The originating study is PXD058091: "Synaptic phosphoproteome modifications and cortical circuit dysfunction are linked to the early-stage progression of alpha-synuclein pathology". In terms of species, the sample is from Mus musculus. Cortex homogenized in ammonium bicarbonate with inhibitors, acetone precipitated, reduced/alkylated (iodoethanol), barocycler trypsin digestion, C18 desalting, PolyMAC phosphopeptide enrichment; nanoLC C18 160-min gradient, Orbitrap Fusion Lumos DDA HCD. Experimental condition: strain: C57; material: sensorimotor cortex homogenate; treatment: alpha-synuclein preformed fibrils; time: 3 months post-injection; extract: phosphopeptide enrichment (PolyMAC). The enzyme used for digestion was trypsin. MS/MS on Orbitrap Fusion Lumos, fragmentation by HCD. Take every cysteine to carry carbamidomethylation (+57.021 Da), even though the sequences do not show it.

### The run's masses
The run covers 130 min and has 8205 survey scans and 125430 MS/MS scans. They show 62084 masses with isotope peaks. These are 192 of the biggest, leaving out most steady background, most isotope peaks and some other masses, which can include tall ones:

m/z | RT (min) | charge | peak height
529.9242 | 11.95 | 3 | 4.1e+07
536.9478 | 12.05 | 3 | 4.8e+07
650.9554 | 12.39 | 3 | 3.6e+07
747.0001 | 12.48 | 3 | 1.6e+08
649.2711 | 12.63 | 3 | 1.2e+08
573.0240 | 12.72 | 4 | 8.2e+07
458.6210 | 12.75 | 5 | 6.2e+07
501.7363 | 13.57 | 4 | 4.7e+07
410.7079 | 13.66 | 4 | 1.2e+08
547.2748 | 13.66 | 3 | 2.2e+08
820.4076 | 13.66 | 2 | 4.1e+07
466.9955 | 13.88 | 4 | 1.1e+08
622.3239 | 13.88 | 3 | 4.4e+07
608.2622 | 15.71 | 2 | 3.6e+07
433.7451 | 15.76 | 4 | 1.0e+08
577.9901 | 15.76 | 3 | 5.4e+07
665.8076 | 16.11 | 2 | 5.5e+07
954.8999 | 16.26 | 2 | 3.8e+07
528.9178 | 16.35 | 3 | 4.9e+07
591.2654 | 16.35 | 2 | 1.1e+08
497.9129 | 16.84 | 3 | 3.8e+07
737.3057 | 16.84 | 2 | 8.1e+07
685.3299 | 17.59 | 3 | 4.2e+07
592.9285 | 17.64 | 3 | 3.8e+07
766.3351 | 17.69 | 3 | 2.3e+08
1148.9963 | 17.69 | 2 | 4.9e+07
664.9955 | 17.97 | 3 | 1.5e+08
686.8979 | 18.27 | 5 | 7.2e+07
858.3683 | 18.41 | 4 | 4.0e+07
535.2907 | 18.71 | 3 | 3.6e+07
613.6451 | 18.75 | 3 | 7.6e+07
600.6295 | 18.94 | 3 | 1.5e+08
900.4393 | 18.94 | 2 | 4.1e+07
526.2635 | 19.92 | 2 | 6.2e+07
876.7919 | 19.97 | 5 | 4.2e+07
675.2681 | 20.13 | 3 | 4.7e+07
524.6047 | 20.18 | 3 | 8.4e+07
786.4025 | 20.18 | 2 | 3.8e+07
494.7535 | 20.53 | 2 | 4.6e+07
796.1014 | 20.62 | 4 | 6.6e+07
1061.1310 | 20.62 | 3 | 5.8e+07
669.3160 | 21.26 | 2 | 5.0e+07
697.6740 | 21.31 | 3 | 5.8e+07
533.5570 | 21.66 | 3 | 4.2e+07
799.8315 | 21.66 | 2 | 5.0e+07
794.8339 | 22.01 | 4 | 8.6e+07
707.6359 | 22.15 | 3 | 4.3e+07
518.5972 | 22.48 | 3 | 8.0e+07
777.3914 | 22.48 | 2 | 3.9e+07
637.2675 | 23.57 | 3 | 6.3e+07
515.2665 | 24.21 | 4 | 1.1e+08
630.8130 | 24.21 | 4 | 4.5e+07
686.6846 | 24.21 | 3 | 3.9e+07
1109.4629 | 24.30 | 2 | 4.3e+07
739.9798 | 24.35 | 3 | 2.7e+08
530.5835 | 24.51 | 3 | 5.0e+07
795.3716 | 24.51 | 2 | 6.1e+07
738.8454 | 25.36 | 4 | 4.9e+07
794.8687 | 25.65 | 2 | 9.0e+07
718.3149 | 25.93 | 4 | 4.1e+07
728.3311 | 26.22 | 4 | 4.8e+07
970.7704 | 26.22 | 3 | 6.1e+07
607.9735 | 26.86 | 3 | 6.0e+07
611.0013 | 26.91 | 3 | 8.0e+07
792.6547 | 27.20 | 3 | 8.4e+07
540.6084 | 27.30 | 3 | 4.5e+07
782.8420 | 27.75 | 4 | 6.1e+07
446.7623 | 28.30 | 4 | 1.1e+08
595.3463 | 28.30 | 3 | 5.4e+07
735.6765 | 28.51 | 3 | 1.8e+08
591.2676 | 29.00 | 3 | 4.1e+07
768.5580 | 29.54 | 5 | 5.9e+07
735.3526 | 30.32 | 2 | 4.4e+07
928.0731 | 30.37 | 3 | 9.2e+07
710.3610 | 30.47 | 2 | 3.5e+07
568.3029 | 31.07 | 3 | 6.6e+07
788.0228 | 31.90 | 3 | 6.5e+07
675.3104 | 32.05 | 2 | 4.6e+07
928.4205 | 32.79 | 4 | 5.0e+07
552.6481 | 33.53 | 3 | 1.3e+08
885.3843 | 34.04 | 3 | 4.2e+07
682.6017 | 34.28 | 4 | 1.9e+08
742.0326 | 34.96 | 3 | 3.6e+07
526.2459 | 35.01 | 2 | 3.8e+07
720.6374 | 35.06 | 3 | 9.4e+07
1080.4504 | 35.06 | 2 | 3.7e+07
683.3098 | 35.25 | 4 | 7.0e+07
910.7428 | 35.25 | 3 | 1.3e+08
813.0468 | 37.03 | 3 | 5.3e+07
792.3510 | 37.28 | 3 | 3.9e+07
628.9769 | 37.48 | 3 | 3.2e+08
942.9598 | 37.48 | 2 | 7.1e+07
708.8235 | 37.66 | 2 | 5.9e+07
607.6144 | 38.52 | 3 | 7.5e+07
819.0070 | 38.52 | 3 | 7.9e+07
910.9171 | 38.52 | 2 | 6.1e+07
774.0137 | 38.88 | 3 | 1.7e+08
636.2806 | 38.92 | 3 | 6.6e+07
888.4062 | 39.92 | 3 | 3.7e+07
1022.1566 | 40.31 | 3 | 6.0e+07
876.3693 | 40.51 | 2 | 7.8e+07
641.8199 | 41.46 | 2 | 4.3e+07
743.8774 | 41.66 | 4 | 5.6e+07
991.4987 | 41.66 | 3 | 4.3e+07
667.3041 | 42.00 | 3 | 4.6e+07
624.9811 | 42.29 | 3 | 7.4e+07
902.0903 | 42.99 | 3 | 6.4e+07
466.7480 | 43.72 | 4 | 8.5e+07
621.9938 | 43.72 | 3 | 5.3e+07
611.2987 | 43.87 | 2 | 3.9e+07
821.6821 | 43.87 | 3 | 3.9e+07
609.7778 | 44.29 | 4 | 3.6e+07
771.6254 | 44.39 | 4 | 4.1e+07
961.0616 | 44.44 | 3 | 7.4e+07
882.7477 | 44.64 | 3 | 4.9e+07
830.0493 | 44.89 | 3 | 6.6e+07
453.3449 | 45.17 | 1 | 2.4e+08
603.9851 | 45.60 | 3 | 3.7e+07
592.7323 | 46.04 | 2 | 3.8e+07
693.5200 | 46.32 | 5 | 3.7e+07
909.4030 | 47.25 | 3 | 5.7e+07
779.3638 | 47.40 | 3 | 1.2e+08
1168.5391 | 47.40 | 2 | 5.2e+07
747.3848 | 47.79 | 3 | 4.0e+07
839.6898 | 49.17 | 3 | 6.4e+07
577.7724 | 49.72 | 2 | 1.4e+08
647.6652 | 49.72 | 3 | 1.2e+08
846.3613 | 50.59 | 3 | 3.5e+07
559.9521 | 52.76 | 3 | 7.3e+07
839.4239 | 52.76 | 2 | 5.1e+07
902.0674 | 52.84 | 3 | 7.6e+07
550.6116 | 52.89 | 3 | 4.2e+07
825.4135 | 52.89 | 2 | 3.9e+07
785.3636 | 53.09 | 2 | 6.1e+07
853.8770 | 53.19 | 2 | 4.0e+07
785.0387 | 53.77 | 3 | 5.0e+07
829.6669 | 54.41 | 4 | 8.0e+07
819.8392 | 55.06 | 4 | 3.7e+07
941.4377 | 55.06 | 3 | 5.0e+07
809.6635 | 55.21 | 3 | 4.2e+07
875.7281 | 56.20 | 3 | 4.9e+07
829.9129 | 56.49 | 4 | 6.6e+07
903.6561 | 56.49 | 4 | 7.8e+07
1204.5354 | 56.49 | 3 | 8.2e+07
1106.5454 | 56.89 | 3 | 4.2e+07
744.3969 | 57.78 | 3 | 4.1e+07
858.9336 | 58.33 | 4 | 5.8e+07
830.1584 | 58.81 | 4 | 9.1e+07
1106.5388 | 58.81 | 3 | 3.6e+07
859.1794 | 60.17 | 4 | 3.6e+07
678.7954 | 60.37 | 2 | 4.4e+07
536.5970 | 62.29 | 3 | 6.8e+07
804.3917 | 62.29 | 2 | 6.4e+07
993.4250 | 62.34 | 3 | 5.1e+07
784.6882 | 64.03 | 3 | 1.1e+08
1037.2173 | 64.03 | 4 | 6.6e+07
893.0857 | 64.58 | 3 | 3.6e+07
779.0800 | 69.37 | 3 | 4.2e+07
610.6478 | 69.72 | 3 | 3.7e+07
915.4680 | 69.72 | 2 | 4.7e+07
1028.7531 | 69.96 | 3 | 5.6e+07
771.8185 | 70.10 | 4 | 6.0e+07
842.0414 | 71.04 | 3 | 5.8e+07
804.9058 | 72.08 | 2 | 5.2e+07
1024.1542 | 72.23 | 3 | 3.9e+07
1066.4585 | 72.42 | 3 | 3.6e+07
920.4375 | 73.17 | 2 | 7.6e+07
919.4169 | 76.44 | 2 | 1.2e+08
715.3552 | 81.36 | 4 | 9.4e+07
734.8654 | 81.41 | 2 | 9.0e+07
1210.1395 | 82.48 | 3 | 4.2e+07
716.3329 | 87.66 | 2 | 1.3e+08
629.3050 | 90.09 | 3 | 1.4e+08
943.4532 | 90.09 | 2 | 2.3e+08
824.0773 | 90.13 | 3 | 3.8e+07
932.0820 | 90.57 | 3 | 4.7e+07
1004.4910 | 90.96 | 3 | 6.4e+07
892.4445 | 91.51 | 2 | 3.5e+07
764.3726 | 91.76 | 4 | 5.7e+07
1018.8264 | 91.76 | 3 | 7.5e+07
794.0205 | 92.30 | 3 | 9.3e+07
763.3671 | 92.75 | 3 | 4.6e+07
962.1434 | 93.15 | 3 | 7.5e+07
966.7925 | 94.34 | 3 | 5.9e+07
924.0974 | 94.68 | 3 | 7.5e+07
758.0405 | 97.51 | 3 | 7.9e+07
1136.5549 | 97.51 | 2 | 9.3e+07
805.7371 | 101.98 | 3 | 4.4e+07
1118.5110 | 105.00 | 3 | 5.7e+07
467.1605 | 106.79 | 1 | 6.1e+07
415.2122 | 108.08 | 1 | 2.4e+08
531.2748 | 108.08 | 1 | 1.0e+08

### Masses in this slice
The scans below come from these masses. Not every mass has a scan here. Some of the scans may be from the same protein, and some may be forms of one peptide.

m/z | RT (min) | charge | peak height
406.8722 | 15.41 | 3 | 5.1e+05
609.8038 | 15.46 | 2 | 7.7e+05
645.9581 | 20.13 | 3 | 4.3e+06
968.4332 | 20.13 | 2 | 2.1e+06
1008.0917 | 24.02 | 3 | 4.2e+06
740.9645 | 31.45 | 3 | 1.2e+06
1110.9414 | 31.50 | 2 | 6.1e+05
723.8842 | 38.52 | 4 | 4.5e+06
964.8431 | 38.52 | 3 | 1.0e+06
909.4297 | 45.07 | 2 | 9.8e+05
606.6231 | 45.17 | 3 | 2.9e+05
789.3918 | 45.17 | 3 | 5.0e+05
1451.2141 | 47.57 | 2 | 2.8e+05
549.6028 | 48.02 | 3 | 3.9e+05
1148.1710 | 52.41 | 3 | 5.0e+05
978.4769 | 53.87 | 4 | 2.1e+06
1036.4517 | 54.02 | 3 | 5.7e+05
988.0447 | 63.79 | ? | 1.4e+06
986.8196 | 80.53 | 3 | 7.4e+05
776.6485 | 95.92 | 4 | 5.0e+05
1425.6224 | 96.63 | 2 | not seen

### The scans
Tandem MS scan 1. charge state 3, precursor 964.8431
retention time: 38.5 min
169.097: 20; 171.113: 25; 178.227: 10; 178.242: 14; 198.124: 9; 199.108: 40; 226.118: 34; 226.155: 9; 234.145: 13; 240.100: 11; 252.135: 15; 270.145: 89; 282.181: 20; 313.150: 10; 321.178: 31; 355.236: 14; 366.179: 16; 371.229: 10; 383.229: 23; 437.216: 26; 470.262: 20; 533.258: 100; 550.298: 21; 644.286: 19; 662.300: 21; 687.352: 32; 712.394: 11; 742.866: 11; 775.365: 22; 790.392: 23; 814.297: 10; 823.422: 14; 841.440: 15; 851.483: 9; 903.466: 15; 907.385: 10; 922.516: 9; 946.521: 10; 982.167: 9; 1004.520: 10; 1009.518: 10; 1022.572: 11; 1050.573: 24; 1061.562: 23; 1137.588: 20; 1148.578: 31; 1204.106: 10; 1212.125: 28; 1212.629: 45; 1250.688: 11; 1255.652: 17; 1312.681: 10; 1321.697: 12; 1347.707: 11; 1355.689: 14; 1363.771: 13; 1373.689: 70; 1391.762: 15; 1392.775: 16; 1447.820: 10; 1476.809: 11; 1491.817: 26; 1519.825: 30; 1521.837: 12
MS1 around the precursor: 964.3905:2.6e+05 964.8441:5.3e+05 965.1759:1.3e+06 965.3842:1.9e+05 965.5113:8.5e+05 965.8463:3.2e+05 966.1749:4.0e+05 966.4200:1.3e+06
Peak annotations: 234.145: y2 +SK | 321.178: y3 +S | 533.258: y5 +PD | 662.300: y6 +E | 790.392: y7 +K | 903.466: y8 +L | 1004.520: y9 +T | 1061.562: y10 +G | 1148.578: y11 +S | 1373.689: y13 +PQ | 687.352: y13 2+ | 1212.125: y22 2+ | 1255.652: y23 2+ +S | 1347.707: y25 2+ +AL | 199.108: b2 +TP | 270.145: b3 +A | 383.229: b4 +L | 470.262: b5 +S | 851.483: b8 +PQR | 1391.762: b13 | 1519.825: b14 +Q | 644.286: y6-H2O | 1355.689: y13-H2O | 742.866: y14-NH3 2+ | 252.135: b3-H2O | 171.113: a2 | 355.236: a4 | 1363.771: a13 | 169.097: int(PA) | 198.124: int(PQ-CO) | 226.118: int(PQ) | 282.181: int(PAL) | 313.150: int(SPQ) | 371.229: int(LKE) | 1212.629: y22 2+ isotope | 1392.775: b13 isotope
Possible peptides:
#1 TPALSPQRPLTTQQPQSGTLKEPDSSK (secure)
Protein: Synapsin-2 (Syn2, Q64332)

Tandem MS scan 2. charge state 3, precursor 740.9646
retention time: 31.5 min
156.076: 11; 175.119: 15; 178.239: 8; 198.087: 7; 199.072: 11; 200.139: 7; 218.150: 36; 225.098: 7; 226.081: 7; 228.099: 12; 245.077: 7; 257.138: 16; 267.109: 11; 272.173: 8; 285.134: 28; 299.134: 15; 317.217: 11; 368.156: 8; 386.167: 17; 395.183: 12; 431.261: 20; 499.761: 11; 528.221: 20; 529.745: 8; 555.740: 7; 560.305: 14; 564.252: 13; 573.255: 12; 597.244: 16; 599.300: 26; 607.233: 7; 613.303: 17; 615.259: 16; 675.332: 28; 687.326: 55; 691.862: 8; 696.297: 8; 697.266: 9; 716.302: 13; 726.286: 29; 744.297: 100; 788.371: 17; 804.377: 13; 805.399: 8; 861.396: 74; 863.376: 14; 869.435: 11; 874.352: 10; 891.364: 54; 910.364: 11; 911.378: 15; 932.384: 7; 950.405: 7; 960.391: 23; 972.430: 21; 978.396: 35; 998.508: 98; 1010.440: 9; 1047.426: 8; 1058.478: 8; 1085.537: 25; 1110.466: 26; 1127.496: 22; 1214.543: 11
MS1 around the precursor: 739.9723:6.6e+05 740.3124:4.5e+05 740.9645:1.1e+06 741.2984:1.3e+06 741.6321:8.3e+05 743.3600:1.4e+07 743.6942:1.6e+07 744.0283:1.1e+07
Peak annotations: 218.150: y2 +AK | 317.217: y3 +V | 431.261: y4 +N | 560.305: y5 +E | 675.332: y6 +D | 804.377: y7 +E | 861.396: y8 +G | 285.134: b2 +HF | 528.221: b4 +QD | 615.259: b5 +S | 744.297: b6 +E | 891.364: b7 +F | 978.396: b8 +S | 200.139: y2-H2O | 972.430: y9-NH3 | 1058.478: y10-H3PO4 | 529.745: y10-H3PO4 2+ | 573.255: y11-H3PO4 2+ | 395.183: b3-H2O | 597.244: b5-H2O | 726.286: b6-H2O | 960.391: b8-H2O | 1047.426: b9-H2O | 257.138: a2 | 716.302: a6 | 950.405: a8 | 245.077: int(ED)
Possible peptides:
#1 HFQDSEFSSS[Phospho]QGEDENVAK (probable)
#2 HFQDSEFSS[Phospho]SQGEDENVAK (outside chance)
Protein: Soluble lamin-associated protein of 75 kDa (Fam169a, Q5XG69)

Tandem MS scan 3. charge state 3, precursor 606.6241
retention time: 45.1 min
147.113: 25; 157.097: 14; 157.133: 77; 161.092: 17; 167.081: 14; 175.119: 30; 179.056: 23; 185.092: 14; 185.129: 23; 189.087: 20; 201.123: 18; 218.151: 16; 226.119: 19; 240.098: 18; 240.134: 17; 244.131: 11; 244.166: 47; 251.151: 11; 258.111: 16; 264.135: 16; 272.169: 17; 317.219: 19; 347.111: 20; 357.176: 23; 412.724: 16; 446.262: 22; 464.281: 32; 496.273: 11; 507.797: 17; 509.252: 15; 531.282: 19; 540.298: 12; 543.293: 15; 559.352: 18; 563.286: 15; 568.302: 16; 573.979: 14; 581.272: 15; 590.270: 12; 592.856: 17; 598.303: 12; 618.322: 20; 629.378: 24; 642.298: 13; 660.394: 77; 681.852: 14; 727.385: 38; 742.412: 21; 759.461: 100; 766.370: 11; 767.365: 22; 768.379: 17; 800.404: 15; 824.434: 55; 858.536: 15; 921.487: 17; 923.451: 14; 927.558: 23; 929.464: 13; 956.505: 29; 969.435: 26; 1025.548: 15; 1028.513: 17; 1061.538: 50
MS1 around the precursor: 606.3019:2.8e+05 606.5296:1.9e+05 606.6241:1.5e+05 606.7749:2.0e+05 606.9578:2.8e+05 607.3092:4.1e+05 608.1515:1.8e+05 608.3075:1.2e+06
Peak annotations: 147.113: y1 +K | 244.166: y2 +P | 543.293: y5 +PAM | 727.385: y7 +PS | 824.434: y8 +P | 412.724: y8 2+ | 921.487: y9 +P | 185.129: b2 +AL | 1061.538: y11-H3PO4 | 531.282: y11-H3PO4 2+ | 768.379: y17-H3PO4 2+ | 157.133: a2 | 226.119: int(GSV-H2O) | 244.131: int(GSV) | 581.272: int(PPSPAM)
Possible peptides:
#1 ALSSGGSVAS[Phospho]PPPSPAMPK (probable)
Protein: GRB10-interacting GYF protein 1 (Gigyf1, Q99MR1)

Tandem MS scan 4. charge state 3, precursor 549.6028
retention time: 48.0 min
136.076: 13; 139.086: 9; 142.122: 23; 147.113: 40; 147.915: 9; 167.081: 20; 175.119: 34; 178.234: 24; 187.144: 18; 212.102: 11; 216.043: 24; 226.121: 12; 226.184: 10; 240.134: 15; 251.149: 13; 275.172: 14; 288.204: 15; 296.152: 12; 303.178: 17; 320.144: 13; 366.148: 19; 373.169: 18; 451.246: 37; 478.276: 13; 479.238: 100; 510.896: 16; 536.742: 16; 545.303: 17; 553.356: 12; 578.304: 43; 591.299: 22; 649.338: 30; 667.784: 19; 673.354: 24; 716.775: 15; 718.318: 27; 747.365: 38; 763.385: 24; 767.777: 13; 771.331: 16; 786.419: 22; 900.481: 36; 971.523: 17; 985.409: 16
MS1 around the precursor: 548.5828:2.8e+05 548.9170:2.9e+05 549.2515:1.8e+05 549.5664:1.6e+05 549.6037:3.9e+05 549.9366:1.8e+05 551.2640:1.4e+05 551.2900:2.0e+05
Peak annotations: 147.113: y1 +K | 771.331: y6 | 366.148: b5 | 479.238: b6 +I | 578.304: b7 +V | 649.338: b8 +A | 763.385: b9 +N | 673.354: y6-H3PO4 | 900.481: y8-H3PO4 | 971.523: y9-H3PO4
Possible peptides:
#1 HGGGGIVANLSEQS[Phospho]LK (uncertain)
#2 HGGGGIVANLS[Phospho]EQSLK (outside chance)
Protein: Protein phosphatase 1 regulatory subunit 7 (Ppp1r7, Q3UM45)

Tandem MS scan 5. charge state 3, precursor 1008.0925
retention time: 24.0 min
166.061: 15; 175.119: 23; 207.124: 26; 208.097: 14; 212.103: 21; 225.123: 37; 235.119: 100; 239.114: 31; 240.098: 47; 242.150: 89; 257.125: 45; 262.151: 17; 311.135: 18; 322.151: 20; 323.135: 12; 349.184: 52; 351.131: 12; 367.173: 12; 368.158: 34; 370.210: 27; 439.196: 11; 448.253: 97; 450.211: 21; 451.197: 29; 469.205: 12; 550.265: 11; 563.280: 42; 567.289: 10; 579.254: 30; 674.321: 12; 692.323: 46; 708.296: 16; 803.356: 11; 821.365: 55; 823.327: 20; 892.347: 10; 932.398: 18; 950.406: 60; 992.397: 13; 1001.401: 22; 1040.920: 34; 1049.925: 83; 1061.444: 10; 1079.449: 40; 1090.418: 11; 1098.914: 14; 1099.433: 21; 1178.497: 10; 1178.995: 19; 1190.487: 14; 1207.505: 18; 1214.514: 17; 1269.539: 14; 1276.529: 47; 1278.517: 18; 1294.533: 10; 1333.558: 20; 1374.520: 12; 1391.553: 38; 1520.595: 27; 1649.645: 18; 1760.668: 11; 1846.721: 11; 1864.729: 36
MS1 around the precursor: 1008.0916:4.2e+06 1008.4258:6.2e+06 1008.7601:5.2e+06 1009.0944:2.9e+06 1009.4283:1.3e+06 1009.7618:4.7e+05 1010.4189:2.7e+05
Peak annotations: 175.119: y1 +R | 262.151: y2 +S | 349.184: y3 +S | 448.253: y4 +V | 563.280: y5 +D | 692.323: y6 +E | 821.365: y7 +E | 950.406: y8 +E | 1079.449: y9 +E | 1207.505: y10 +Q | 1374.520: y11 +S[Phospho] | 1098.914: y18 2+ | 242.150: b2 +IQ | 370.210: b3 +Q | 803.356: y7-H2O | 932.398: y8-H2O | 1061.444: y9-H2O | 1190.487: y10-NH3 | 1276.529: y11-H3PO4 | 1391.553: y12-H3PO4 | 1520.595: y13-H3PO4 | 1649.645: y14-H3PO4 | 1864.729: y16-H3PO4 | 1001.401: y17-H3PO4 2+ | 1049.925: y18-H3PO4 2+ | 1178.497: y21-H3PO4 2+ | 225.123: b2-NH3 | 207.124: int(PH-CO) | 235.119: int(PH) | 257.125: int(QQ) | 322.151: int(PHS) | 450.211: int(PHSQ) | 579.254: int(PHSQE) | 708.296: int(PHSQEE) | 1178.995: y21-H3PO4 2+ isotope
Possible peptides:
#1 IQQQAGTVPHSQEEDS[Phospho]QEEEEDVSSR (secure)
Protein: Transmembrane protein 51 (Tmem51, Q99LG1)

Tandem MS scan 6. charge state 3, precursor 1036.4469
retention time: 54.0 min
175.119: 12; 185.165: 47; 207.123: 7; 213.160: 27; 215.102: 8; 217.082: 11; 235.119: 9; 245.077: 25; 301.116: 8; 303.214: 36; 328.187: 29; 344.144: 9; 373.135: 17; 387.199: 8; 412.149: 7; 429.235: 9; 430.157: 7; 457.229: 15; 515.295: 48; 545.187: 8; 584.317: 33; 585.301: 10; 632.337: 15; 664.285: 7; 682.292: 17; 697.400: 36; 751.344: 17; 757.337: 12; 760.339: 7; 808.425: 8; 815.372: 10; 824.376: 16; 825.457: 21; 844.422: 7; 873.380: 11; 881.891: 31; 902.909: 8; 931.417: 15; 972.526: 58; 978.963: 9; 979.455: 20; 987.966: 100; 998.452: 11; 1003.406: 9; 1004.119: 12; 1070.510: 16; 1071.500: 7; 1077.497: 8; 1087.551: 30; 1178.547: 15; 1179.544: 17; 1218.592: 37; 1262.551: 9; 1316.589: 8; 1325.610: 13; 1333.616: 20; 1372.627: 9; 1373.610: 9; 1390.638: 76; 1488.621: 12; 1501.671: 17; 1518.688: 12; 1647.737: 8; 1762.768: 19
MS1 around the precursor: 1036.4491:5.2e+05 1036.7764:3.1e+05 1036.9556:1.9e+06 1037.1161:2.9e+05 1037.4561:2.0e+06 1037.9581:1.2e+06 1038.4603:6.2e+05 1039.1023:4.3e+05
Peak annotations: 175.119: y1 +R | 632.337: y5 | 1077.497: y9 | 1178.547: y10 +T | 1325.610: y11 +F | 1488.621: y25-H2O 2+ | 1179.544: y10 isotope
Possible peptides:
#1 ISTASGDGRHYCY[Phospho]PHFTCAVDTENIR (outside chance)
#2 ISTASGDGRHY[Phospho]CYPHFTCAVDTENIR (outside chance)
#3 IS[Phospho]TASGDGRHYCYPHFTCAVDTENIR (outside chance)
#4 ISTAS[Phospho]GDGRHYCYPHFTCAVDTENIR (outside chance)
Protein: Guanine nucleotide-binding protein G(s) subunit alpha isoforms XLas (Gnas, Q6R0H7), if the peptide is right

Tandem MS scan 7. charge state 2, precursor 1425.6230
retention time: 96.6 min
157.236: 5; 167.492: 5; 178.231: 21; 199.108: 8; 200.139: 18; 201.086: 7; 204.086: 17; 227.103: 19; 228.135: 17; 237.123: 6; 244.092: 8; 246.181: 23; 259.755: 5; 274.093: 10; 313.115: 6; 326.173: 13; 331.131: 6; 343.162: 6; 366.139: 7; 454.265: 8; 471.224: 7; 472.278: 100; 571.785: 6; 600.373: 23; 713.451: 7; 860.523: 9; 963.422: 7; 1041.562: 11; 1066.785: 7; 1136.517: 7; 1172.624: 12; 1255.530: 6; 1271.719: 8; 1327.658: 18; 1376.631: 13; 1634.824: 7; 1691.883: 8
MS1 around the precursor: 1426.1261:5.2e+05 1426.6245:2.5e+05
Peak annotations: 246.181: y2 +VK | 472.278: y4 +PE | 600.373: y5 +K | 713.451: y6 +L | 860.523: y7 +F | 228.135: b2 +NI | 343.162: b3 +D | 471.224: b4 +Q | 454.265: y4-H2O | 1172.624: y10-H3PO4 | 1271.719: y11-H3PO4 | 200.139: a2 | 1376.631: precursor-H3PO4 2+ | 199.108: int(PE-CO) | 227.103: int(PE) | 244.092: int(DQ) | 326.173: int(PEV)
Possible peptides:
#1 NIDQSEFEGFS[Phospho]FVNS[Phospho]EFLKPEVK (uncertain)
#2 NIDQS[Phospho]EFEGFSFVNS[Phospho]EFLKPEVK (uncertain)
Protein: Isoform Beta-II of Protein kinase C beta type (Prkcb, P68404-2)

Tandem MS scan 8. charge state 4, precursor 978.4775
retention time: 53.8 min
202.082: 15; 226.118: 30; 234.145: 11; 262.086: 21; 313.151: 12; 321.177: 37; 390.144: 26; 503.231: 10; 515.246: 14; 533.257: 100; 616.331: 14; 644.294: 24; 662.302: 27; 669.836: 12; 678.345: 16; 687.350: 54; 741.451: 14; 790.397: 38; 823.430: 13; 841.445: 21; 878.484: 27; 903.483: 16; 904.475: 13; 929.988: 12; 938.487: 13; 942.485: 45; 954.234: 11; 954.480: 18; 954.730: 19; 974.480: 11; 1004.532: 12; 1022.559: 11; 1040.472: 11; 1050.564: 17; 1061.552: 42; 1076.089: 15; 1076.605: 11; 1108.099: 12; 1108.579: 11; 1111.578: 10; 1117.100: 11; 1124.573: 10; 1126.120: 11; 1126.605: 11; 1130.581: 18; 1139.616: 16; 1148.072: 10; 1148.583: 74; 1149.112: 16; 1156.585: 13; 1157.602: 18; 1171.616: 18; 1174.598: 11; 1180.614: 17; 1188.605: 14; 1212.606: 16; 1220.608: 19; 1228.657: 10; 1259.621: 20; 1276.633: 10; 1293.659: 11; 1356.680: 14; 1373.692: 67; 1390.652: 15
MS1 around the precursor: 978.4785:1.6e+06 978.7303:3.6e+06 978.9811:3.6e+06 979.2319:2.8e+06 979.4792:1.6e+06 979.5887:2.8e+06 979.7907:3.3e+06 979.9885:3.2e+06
Compared with scan 1, this peptide measures about 1018.37 Da heavier. Shared peaks include that scan's y6, y7, y8, y9, y10, y11, y13 and y13 2+.
Peak annotations: 234.145: y2 +SK | 321.177: y3 +S | 533.257: y5 +PD | 662.302: y6 +E | 790.397: y7 +K | 903.483: y8 +L | 1004.532: y9 +T | 1061.552: y10 +G | 1148.583: y11 +S | 1276.633: y12 +Q | 1373.692: y13 +P | 687.350: y13 2+ | 1174.598: y31 3+ | 262.086: b2 +M[Oxidation]N | 390.144: b3 +Q | 503.231: b4 +L | 1040.472: b8 | 515.246: y5-H2O | 644.294: y6-H2O | 1130.581: y11-H2O | 1259.621: y12-NH3 | 1356.680: y13-NH3 | 678.345: y13-H2O 2+ | 841.445: b7-H3PO4 | 942.485: b8-H3PO4 | 1390.652: b12-H3PO4 | 1156.585: b20-H3PO4 2+ | 1220.608: b21-H3PO4 2+ | 226.118: int(PQ) | 313.151: int(PQS)
Possible peptides:
#1 M[Oxidation]NQLLS[Phospho]RTPALS[Phospho]PQRPLTTQQPQSGTLKEPDSSK (uncertain)
#2 M[Oxidation]NQLLSRT[Phospho]PALS[Phospho]PQRPLTTQQPQSGTLKEPDSSK (outside chance)
Protein: Synapsin-2 (Syn2, Q64332)

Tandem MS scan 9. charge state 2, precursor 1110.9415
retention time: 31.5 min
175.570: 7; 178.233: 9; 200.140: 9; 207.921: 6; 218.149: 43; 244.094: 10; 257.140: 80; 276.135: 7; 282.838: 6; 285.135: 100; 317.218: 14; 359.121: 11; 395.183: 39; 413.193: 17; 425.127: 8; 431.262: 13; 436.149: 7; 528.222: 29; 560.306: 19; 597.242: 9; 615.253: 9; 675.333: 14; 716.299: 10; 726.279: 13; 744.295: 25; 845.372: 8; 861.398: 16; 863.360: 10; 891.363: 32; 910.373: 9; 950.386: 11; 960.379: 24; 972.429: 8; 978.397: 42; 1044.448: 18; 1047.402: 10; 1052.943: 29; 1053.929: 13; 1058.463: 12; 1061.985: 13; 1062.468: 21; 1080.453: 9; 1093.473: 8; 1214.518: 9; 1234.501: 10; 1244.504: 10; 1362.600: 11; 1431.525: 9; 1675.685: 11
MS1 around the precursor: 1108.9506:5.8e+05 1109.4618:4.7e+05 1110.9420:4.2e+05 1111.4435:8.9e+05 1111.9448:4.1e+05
The same neutral mass as scan 2, in a different charge state and at about the same time. The peaks in common include scan 2's b7, b8, y2, y3, y4, y5, y6 and y8.
Peak annotations: 218.149: y2 +AK | 317.218: y3 +V | 431.262: y4 +N | 560.306: y5 +E | 675.333: y6 +D | 861.398: y8 +GE | 285.135: b2 +HF | 413.193: b3 +Q | 528.222: b4 +D | 615.253: b5 +S | 744.295: b6 +E | 891.363: b7 +F | 978.397: b8 +S | 200.140: y2-H2O | 972.429: y9-NH3 | 395.183: b3-H2O | 597.242: b5-H2O | 726.279: b6-H2O | 960.379: b8-H2O | 257.140: a2 | 716.299: a6 | 244.094: int(QD) | 276.135: int(FQ) | 359.121: int(DEN)
Possible peptides:
#1 HFQDSEFSSS[Phospho]QGEDENVAK (uncertain)
#2 HFQDSEFSS[Phospho]SQGEDENVAK (outside chance)
#3 HFQDSEFS[Phospho]SSQGEDENVAK (outside chance)
Protein: Soluble lamin-associated protein of 75 kDa (Fam169a, Q5XG69)

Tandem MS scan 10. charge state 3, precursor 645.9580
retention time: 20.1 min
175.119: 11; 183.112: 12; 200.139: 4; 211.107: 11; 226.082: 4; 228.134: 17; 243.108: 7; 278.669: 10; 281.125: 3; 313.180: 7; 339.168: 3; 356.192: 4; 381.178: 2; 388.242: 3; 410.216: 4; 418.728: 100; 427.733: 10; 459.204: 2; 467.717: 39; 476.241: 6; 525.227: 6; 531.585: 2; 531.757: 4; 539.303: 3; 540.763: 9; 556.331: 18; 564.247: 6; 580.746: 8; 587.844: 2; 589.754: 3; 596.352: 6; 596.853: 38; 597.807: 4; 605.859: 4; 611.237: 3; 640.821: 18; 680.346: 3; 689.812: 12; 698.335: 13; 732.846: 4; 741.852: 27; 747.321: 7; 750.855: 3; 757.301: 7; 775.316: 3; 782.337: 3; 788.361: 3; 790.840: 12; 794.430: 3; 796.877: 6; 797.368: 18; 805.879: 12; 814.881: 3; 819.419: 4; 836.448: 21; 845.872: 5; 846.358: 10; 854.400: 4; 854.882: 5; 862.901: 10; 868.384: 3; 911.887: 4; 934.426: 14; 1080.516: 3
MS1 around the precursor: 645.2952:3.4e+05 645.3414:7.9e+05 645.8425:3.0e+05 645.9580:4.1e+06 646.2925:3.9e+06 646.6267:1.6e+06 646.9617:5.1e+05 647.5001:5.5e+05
Peak annotations: 175.119: y1 +R | 388.242: y3 +GR | 556.331: y5 +PA | 278.669: y5 2+ | 934.426: y8 +PNS[Phospho] | 467.717: y8 2+ | 525.227: y9 2+ +D | 589.754: y10 2+ +E | 689.812: y12 2+ +SI | 747.321: y13 2+ +D | 790.840: y14 2+ +S | 911.887: y16 2+ +NQ | 228.134: b2 +LN | 356.192: b3 +Q | 539.303: y5-NH3 | 313.180: y6-H3PO4 2+ | 836.448: y8-H3PO4 | 418.728: y8-H3PO4 2+ | 459.204: y8-NH3 2+ | 476.241: y9-H3PO4 2+ | 1080.516: y10-H3PO4 | 540.763: y10-H3PO4 2+ | 580.746: y10-H2O 2+ | 640.821: y12-H3PO4 2+ | 698.335: y13-H3PO4 2+ | 741.852: y14-H3PO4 2+ | 805.879: y15-H3PO4 2+ | 845.872: y15-H2O 2+ | 846.358: y15-NH3 2+ | 862.901: y16-H3PO4 2+ | 211.107: b2-NH3 | 339.168: b3-NH3 | 200.139: a2 | 243.108: int(NQ)
Possible peptides:
#1 LNQSDSIEDPNS[Phospho]PAGRR (secure)
Protein: Protein Hook homolog 3 (Hook3, Q8BUK6)

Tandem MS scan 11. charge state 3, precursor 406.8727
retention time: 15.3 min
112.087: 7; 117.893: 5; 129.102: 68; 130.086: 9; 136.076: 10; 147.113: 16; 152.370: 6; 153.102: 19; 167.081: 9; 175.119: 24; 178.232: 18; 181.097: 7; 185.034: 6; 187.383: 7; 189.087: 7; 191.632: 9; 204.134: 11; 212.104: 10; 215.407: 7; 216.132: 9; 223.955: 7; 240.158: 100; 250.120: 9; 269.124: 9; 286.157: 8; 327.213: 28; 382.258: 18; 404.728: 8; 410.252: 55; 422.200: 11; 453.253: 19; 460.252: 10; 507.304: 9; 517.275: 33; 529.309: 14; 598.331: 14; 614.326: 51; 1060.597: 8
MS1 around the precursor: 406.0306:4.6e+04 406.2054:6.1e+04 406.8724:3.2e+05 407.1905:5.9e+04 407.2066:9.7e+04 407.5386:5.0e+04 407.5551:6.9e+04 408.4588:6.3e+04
Peak annotations: 147.113: y1 +K | 204.134: y2 +G | 460.252: y6 | 517.275: y7 +G | 614.326: y8 +P | 327.213: b3 +RLG | 129.102: y1-H2O | 130.086: y1-NH3 | 410.252: b4-H3PO4 | 507.304: b5-H3PO4 | 212.104: int(PGG) | 269.124: int(PGGG) | 112.087: R-NH3 immonium
Possible peptides:
#1 RLGT[Phospho]PPGGGAAGK (secure)
Protein: Potassium/sodium hyperpolarization-activated cyclic nucleotide-gated channel 1 (Hcn1, O88704)

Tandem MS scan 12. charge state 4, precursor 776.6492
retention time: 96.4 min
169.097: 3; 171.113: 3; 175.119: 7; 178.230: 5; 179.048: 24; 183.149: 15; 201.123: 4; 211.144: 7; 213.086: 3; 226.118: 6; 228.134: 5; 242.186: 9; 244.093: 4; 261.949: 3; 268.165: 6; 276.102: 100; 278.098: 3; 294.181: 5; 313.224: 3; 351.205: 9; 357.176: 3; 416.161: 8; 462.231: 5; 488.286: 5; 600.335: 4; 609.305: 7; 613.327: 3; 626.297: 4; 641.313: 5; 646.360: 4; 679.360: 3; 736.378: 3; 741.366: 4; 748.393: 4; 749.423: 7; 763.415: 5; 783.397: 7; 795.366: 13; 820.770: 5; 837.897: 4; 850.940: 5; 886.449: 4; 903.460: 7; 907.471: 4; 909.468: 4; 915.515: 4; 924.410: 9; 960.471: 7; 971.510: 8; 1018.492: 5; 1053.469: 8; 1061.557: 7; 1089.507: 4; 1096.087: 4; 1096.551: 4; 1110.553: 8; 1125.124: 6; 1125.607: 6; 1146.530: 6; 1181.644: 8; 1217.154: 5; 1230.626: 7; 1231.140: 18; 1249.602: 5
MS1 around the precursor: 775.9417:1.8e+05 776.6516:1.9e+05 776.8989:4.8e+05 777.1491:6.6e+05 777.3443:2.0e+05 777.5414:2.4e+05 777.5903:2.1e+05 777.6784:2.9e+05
Peak annotations: 179.048: y1 +C | 276.102: y2 +P | 242.186: b2 +LK | 313.224: b3 +A | 915.515: b9 | 613.327: b11 2+ +YF | 416.161: y4-H2O | 626.297: y6-H2O | 1061.557: b10-NH3 | 971.510: b17-H3PO4 2+ | 1181.644: b21-H3PO4 2+ | 171.113: int(LG) | 183.149: int(PL-CO) | 201.123: int(SI) | 211.144: int(PL) | 268.165: int(PLG)
Possible peptides:
#1 LKAEVSSSIYFHKPRES[Phospho]PPLLPLGTPC (probable)
Protein: G-protein coupled receptor 37-like 1 (Gpr37l1, Q99JG2)
Another precursor seems to contribute: AFVHWYVGEGMEEGEFSEAR (3+), giving 175.119: y1 | 462.231: y4 | 795.366: y7 | 924.410: y8 | 960.471: b8

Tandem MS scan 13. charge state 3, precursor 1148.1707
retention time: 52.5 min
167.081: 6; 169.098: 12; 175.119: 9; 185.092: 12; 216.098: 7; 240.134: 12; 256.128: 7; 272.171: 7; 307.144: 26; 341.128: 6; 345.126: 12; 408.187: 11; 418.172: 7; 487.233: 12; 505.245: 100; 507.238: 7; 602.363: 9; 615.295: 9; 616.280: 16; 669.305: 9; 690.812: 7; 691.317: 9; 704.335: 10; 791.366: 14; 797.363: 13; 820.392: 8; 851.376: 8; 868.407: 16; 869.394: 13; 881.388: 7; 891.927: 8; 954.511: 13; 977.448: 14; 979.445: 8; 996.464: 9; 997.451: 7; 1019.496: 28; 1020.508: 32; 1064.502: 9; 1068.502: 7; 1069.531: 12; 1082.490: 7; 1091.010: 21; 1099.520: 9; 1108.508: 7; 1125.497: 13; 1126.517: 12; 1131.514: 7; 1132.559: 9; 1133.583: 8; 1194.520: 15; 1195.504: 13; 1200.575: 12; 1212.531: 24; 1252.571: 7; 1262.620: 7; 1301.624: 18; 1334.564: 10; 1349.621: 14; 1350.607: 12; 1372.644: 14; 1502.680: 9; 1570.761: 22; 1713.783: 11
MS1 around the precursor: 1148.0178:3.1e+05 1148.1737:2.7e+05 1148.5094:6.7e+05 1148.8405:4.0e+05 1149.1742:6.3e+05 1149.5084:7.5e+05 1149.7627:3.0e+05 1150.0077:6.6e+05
Peak annotations: 307.144: y2 +CK | 408.187: y3 +T | 505.245: y4 +P | 704.335: y6 +AQ | 791.366: y7 +S | 977.448: y8 +W | 1064.502: y9 +S | 1252.571: y11 +TS | 1349.621: y12 +P | 345.126: b3 +CPS | 669.305: b6 +PNL | 797.363: b7 +Q | 868.407: b8 +A | 996.464: b9 +Q | 1125.497: b10 +E | 1212.531: b11 +S | 487.233: y4-H2O | 615.295: y5-H2O | 616.280: y5-NH3 | 851.376: b8-NH3 | 979.445: b9-NH3 | 1194.520: b11-H2O | 1195.504: b11-NH3 | 167.081: int(PS-H2O) | 169.098: int(PA) | 185.092: int(PS) | 240.134: int(PAA) | 256.128: int(SPA)
Possible peptides:
#1 CPSPNLQAQESPAAATTTTS[Phospho]PTSSWSAQPTCK (uncertain)
#2 CPSPNLQAQESPAAATTT[Phospho]TSPTSSWSAQPTCK (outside chance)
#3 CPSPNLQAQESPAAATTTT[Phospho]SPTSSWSAQPTCK (outside chance)
#4 CPSPNLQAQESPAAATT[Phospho]TTSPTSSWSAQPTCK (outside chance)
Protein: Phosphatidylinositol 4,5-bisphosphate 5-phosphatase A (Inpp5j, P59644)

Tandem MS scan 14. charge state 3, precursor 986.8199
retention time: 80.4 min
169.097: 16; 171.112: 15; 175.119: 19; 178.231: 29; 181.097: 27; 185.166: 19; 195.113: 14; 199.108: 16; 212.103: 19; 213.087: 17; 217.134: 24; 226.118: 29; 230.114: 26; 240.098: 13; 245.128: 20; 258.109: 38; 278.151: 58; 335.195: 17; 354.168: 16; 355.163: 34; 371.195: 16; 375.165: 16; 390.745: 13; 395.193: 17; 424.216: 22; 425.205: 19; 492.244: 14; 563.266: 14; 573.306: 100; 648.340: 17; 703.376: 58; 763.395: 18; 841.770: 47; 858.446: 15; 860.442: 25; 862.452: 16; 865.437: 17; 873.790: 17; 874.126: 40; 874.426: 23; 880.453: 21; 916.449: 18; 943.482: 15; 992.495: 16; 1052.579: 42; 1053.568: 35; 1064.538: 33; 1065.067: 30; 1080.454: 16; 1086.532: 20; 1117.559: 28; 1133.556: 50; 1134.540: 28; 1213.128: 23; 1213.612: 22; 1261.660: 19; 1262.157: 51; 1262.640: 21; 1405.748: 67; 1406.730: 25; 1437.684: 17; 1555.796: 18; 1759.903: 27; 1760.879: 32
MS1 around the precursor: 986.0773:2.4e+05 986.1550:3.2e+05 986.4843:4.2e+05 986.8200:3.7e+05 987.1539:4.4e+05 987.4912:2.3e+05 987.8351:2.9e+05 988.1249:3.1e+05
Peak annotations: 335.195: y3 +TSK | 865.437: y8 | 1405.748: y13 | 703.376: y13 2+ | 1759.903: y16 +PQE | 880.453: y16 2+ | 1064.538: y20 2+ | 1213.128: y23 2+ +PAE | 1261.660: y24 2+ +P | 873.790: y25 3+ +P | 424.216: y8-H2O 2+ | 874.126: y25 3+ isotope | 1262.157: y24 2+ isotope
Possible peptides:
#1 S[Phospho]ATPPPAEPASLPQEPPKAFSWASVTSK (uncertain)
#2 SAT[Phospho]PPPAEPASLPQEPPKAFSWASVTSK (outside chance)
Protein: Ras GTPase-activating protein-binding protein 2 (G3bp2, P97379)

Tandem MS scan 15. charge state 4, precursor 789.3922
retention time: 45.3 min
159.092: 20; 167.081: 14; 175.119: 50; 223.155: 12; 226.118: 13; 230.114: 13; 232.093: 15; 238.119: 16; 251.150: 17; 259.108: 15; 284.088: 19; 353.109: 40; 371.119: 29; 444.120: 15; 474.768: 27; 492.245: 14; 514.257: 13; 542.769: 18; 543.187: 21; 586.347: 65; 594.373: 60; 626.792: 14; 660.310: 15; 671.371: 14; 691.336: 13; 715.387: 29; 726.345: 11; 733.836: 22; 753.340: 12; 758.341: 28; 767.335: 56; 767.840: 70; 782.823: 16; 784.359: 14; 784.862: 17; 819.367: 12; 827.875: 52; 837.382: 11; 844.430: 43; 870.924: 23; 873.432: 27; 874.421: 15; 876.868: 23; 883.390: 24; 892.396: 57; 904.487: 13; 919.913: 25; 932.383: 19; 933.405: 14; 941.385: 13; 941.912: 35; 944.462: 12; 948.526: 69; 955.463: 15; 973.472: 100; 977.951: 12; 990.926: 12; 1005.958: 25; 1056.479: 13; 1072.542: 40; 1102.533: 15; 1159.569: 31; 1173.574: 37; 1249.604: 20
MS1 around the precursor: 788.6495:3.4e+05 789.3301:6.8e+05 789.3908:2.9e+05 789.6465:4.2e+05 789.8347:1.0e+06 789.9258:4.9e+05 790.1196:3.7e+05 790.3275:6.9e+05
Peak annotations: 175.119: y1 +R | 594.373: y5 | 948.526: y8 +PQE | 474.768: y8 2+ | 904.487: y17 2+ | 251.150: b2 +HL | 919.913: b16 2+ | 1249.604: b11-H3PO4 | 870.924: b16-H3PO4 2+ | 223.155: a2
Possible peptides:
#1 HLEELEEKSAT[Phospho]PPPAEPASLPQEPPKPR (outside chance)
#2 HLEELEEKS[Phospho]ATPPPAEPASLPQEPPKPR (outside chance)
Protein: a variant or close relative of Ras GTPase-activating protein-binding protein 2 (G3bp2, P97379), if the peptide is right

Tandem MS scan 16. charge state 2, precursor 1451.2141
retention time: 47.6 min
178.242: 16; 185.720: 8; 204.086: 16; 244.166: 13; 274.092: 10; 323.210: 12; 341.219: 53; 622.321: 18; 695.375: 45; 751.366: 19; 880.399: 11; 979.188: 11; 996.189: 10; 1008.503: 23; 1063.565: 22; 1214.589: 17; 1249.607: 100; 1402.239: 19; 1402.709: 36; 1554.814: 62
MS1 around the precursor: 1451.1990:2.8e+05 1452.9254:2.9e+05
Peak annotations: 244.166: y2 +PK | 341.219: y3 +P | 695.375: y6 +PQE | 1063.565: y10 | 1554.814: y15 | 622.321: b5 | 751.366: b6 +E | 880.399: b7 +E | 1008.503: b8 +K | 323.210: y3-H2O | 1249.607: b11-H3PO4
Possible peptides:
#1 HLEELEEKSAT[Phospho]PPPAEPASLPQEPPK (favoured)
#2 HLEELEEKS[Phospho]ATPPPAEPASLPQEPPK (outside chance)
Protein: Ras GTPase-activating protein-binding protein 2 (G3bp2, P97379)

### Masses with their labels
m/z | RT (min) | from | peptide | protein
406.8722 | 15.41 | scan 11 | RLGT[Phospho]PPGGGAAGK | Hcn1
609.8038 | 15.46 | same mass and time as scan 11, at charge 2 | RLGT[Phospho]PPGGGAAGK | Hcn1
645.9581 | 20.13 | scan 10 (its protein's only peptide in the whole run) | LNQSDSIEDPNS[Phospho]PAGRR | Hook3 (rests on one peptide)
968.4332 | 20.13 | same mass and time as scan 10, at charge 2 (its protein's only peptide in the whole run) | LNQSDSIEDPNS[Phospho]PAGRR | Hook3 (rests on one peptide)
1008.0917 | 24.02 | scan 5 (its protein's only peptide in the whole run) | IQQQAGTVPHSQEEDS[Phospho]QEEEEDVSSR | Tmem51 (rests on one peptide)
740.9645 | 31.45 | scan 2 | HFQDSEFSSS[Phospho]QGEDENVAK (site uncertain) | Fam169a
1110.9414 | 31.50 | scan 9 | HFQDSEFSSS[Phospho]QGEDENVAK (site uncertain) | Fam169a
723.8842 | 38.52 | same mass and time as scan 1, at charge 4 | TPALSPQRPLTTQQPQSGTLKEPDSSK | Syn2
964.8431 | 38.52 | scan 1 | TPALSPQRPLTTQQPQSGTLKEPDSSK | Syn2
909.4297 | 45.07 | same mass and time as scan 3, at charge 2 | ALSSGGSVAS[Phospho]PPPSPAMPK | Gigyf1
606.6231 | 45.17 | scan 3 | ALSSGGSVAS[Phospho]PPPSPAMPK | Gigyf1
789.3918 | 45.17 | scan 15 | HLEELEEKSAT[Phospho]PPPAEPASLPQEPPKPR (only a guess) | a variant or close relative of G3bp2, if the peptide is right
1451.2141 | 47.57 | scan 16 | HLEELEEKSAT[Phospho]PPPAEPASLPQEPPK (site uncertain) | G3bp2
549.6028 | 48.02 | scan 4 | HGGGGIVANLSEQS[Phospho]LK (site uncertain) | Ppp1r7
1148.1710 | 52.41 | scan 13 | CPSPNLQAQESPAAATTTTS[Phospho]PTSSWSAQPTCK (site uncertain) | Inpp5j
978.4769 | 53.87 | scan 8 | M[Oxidation]NQLLS[Phospho]RTPALS[Phospho]PQRPLTTQQPQSGTLKEPDSSK (site uncertain) | Syn2
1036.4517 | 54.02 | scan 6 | ISTASGDGRHYCY[Phospho]PHFTCAVDTENIR (only a guess) | Gnas, if the peptide is right
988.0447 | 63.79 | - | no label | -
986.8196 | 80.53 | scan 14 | S[Phospho]ATPPPAEPASLPQEPPKAFSWASVTSK (site uncertain) | G3bp2
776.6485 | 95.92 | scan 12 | LKAEVSSSIYFHKPRES[Phospho]PPLLPLGTPC | Gpr37l1
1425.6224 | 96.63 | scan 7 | NIDQSEFEGFS[Phospho]FVNS[Phospho]EFLKPEVK (site uncertain) | Prkcb

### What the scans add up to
- Scans 1 and 8: 2 peptides of Synapsin-2 (Syn2, Q64332). These scans cover residues 415-448 of its 586 residues.
- Scans 14 and 16: 2 peptides of Ras GTPase-activating protein-binding protein 2 (G3bp2, P97379). These scans cover residues 217-252 of its 482 residues. Scan 15 may belong here too.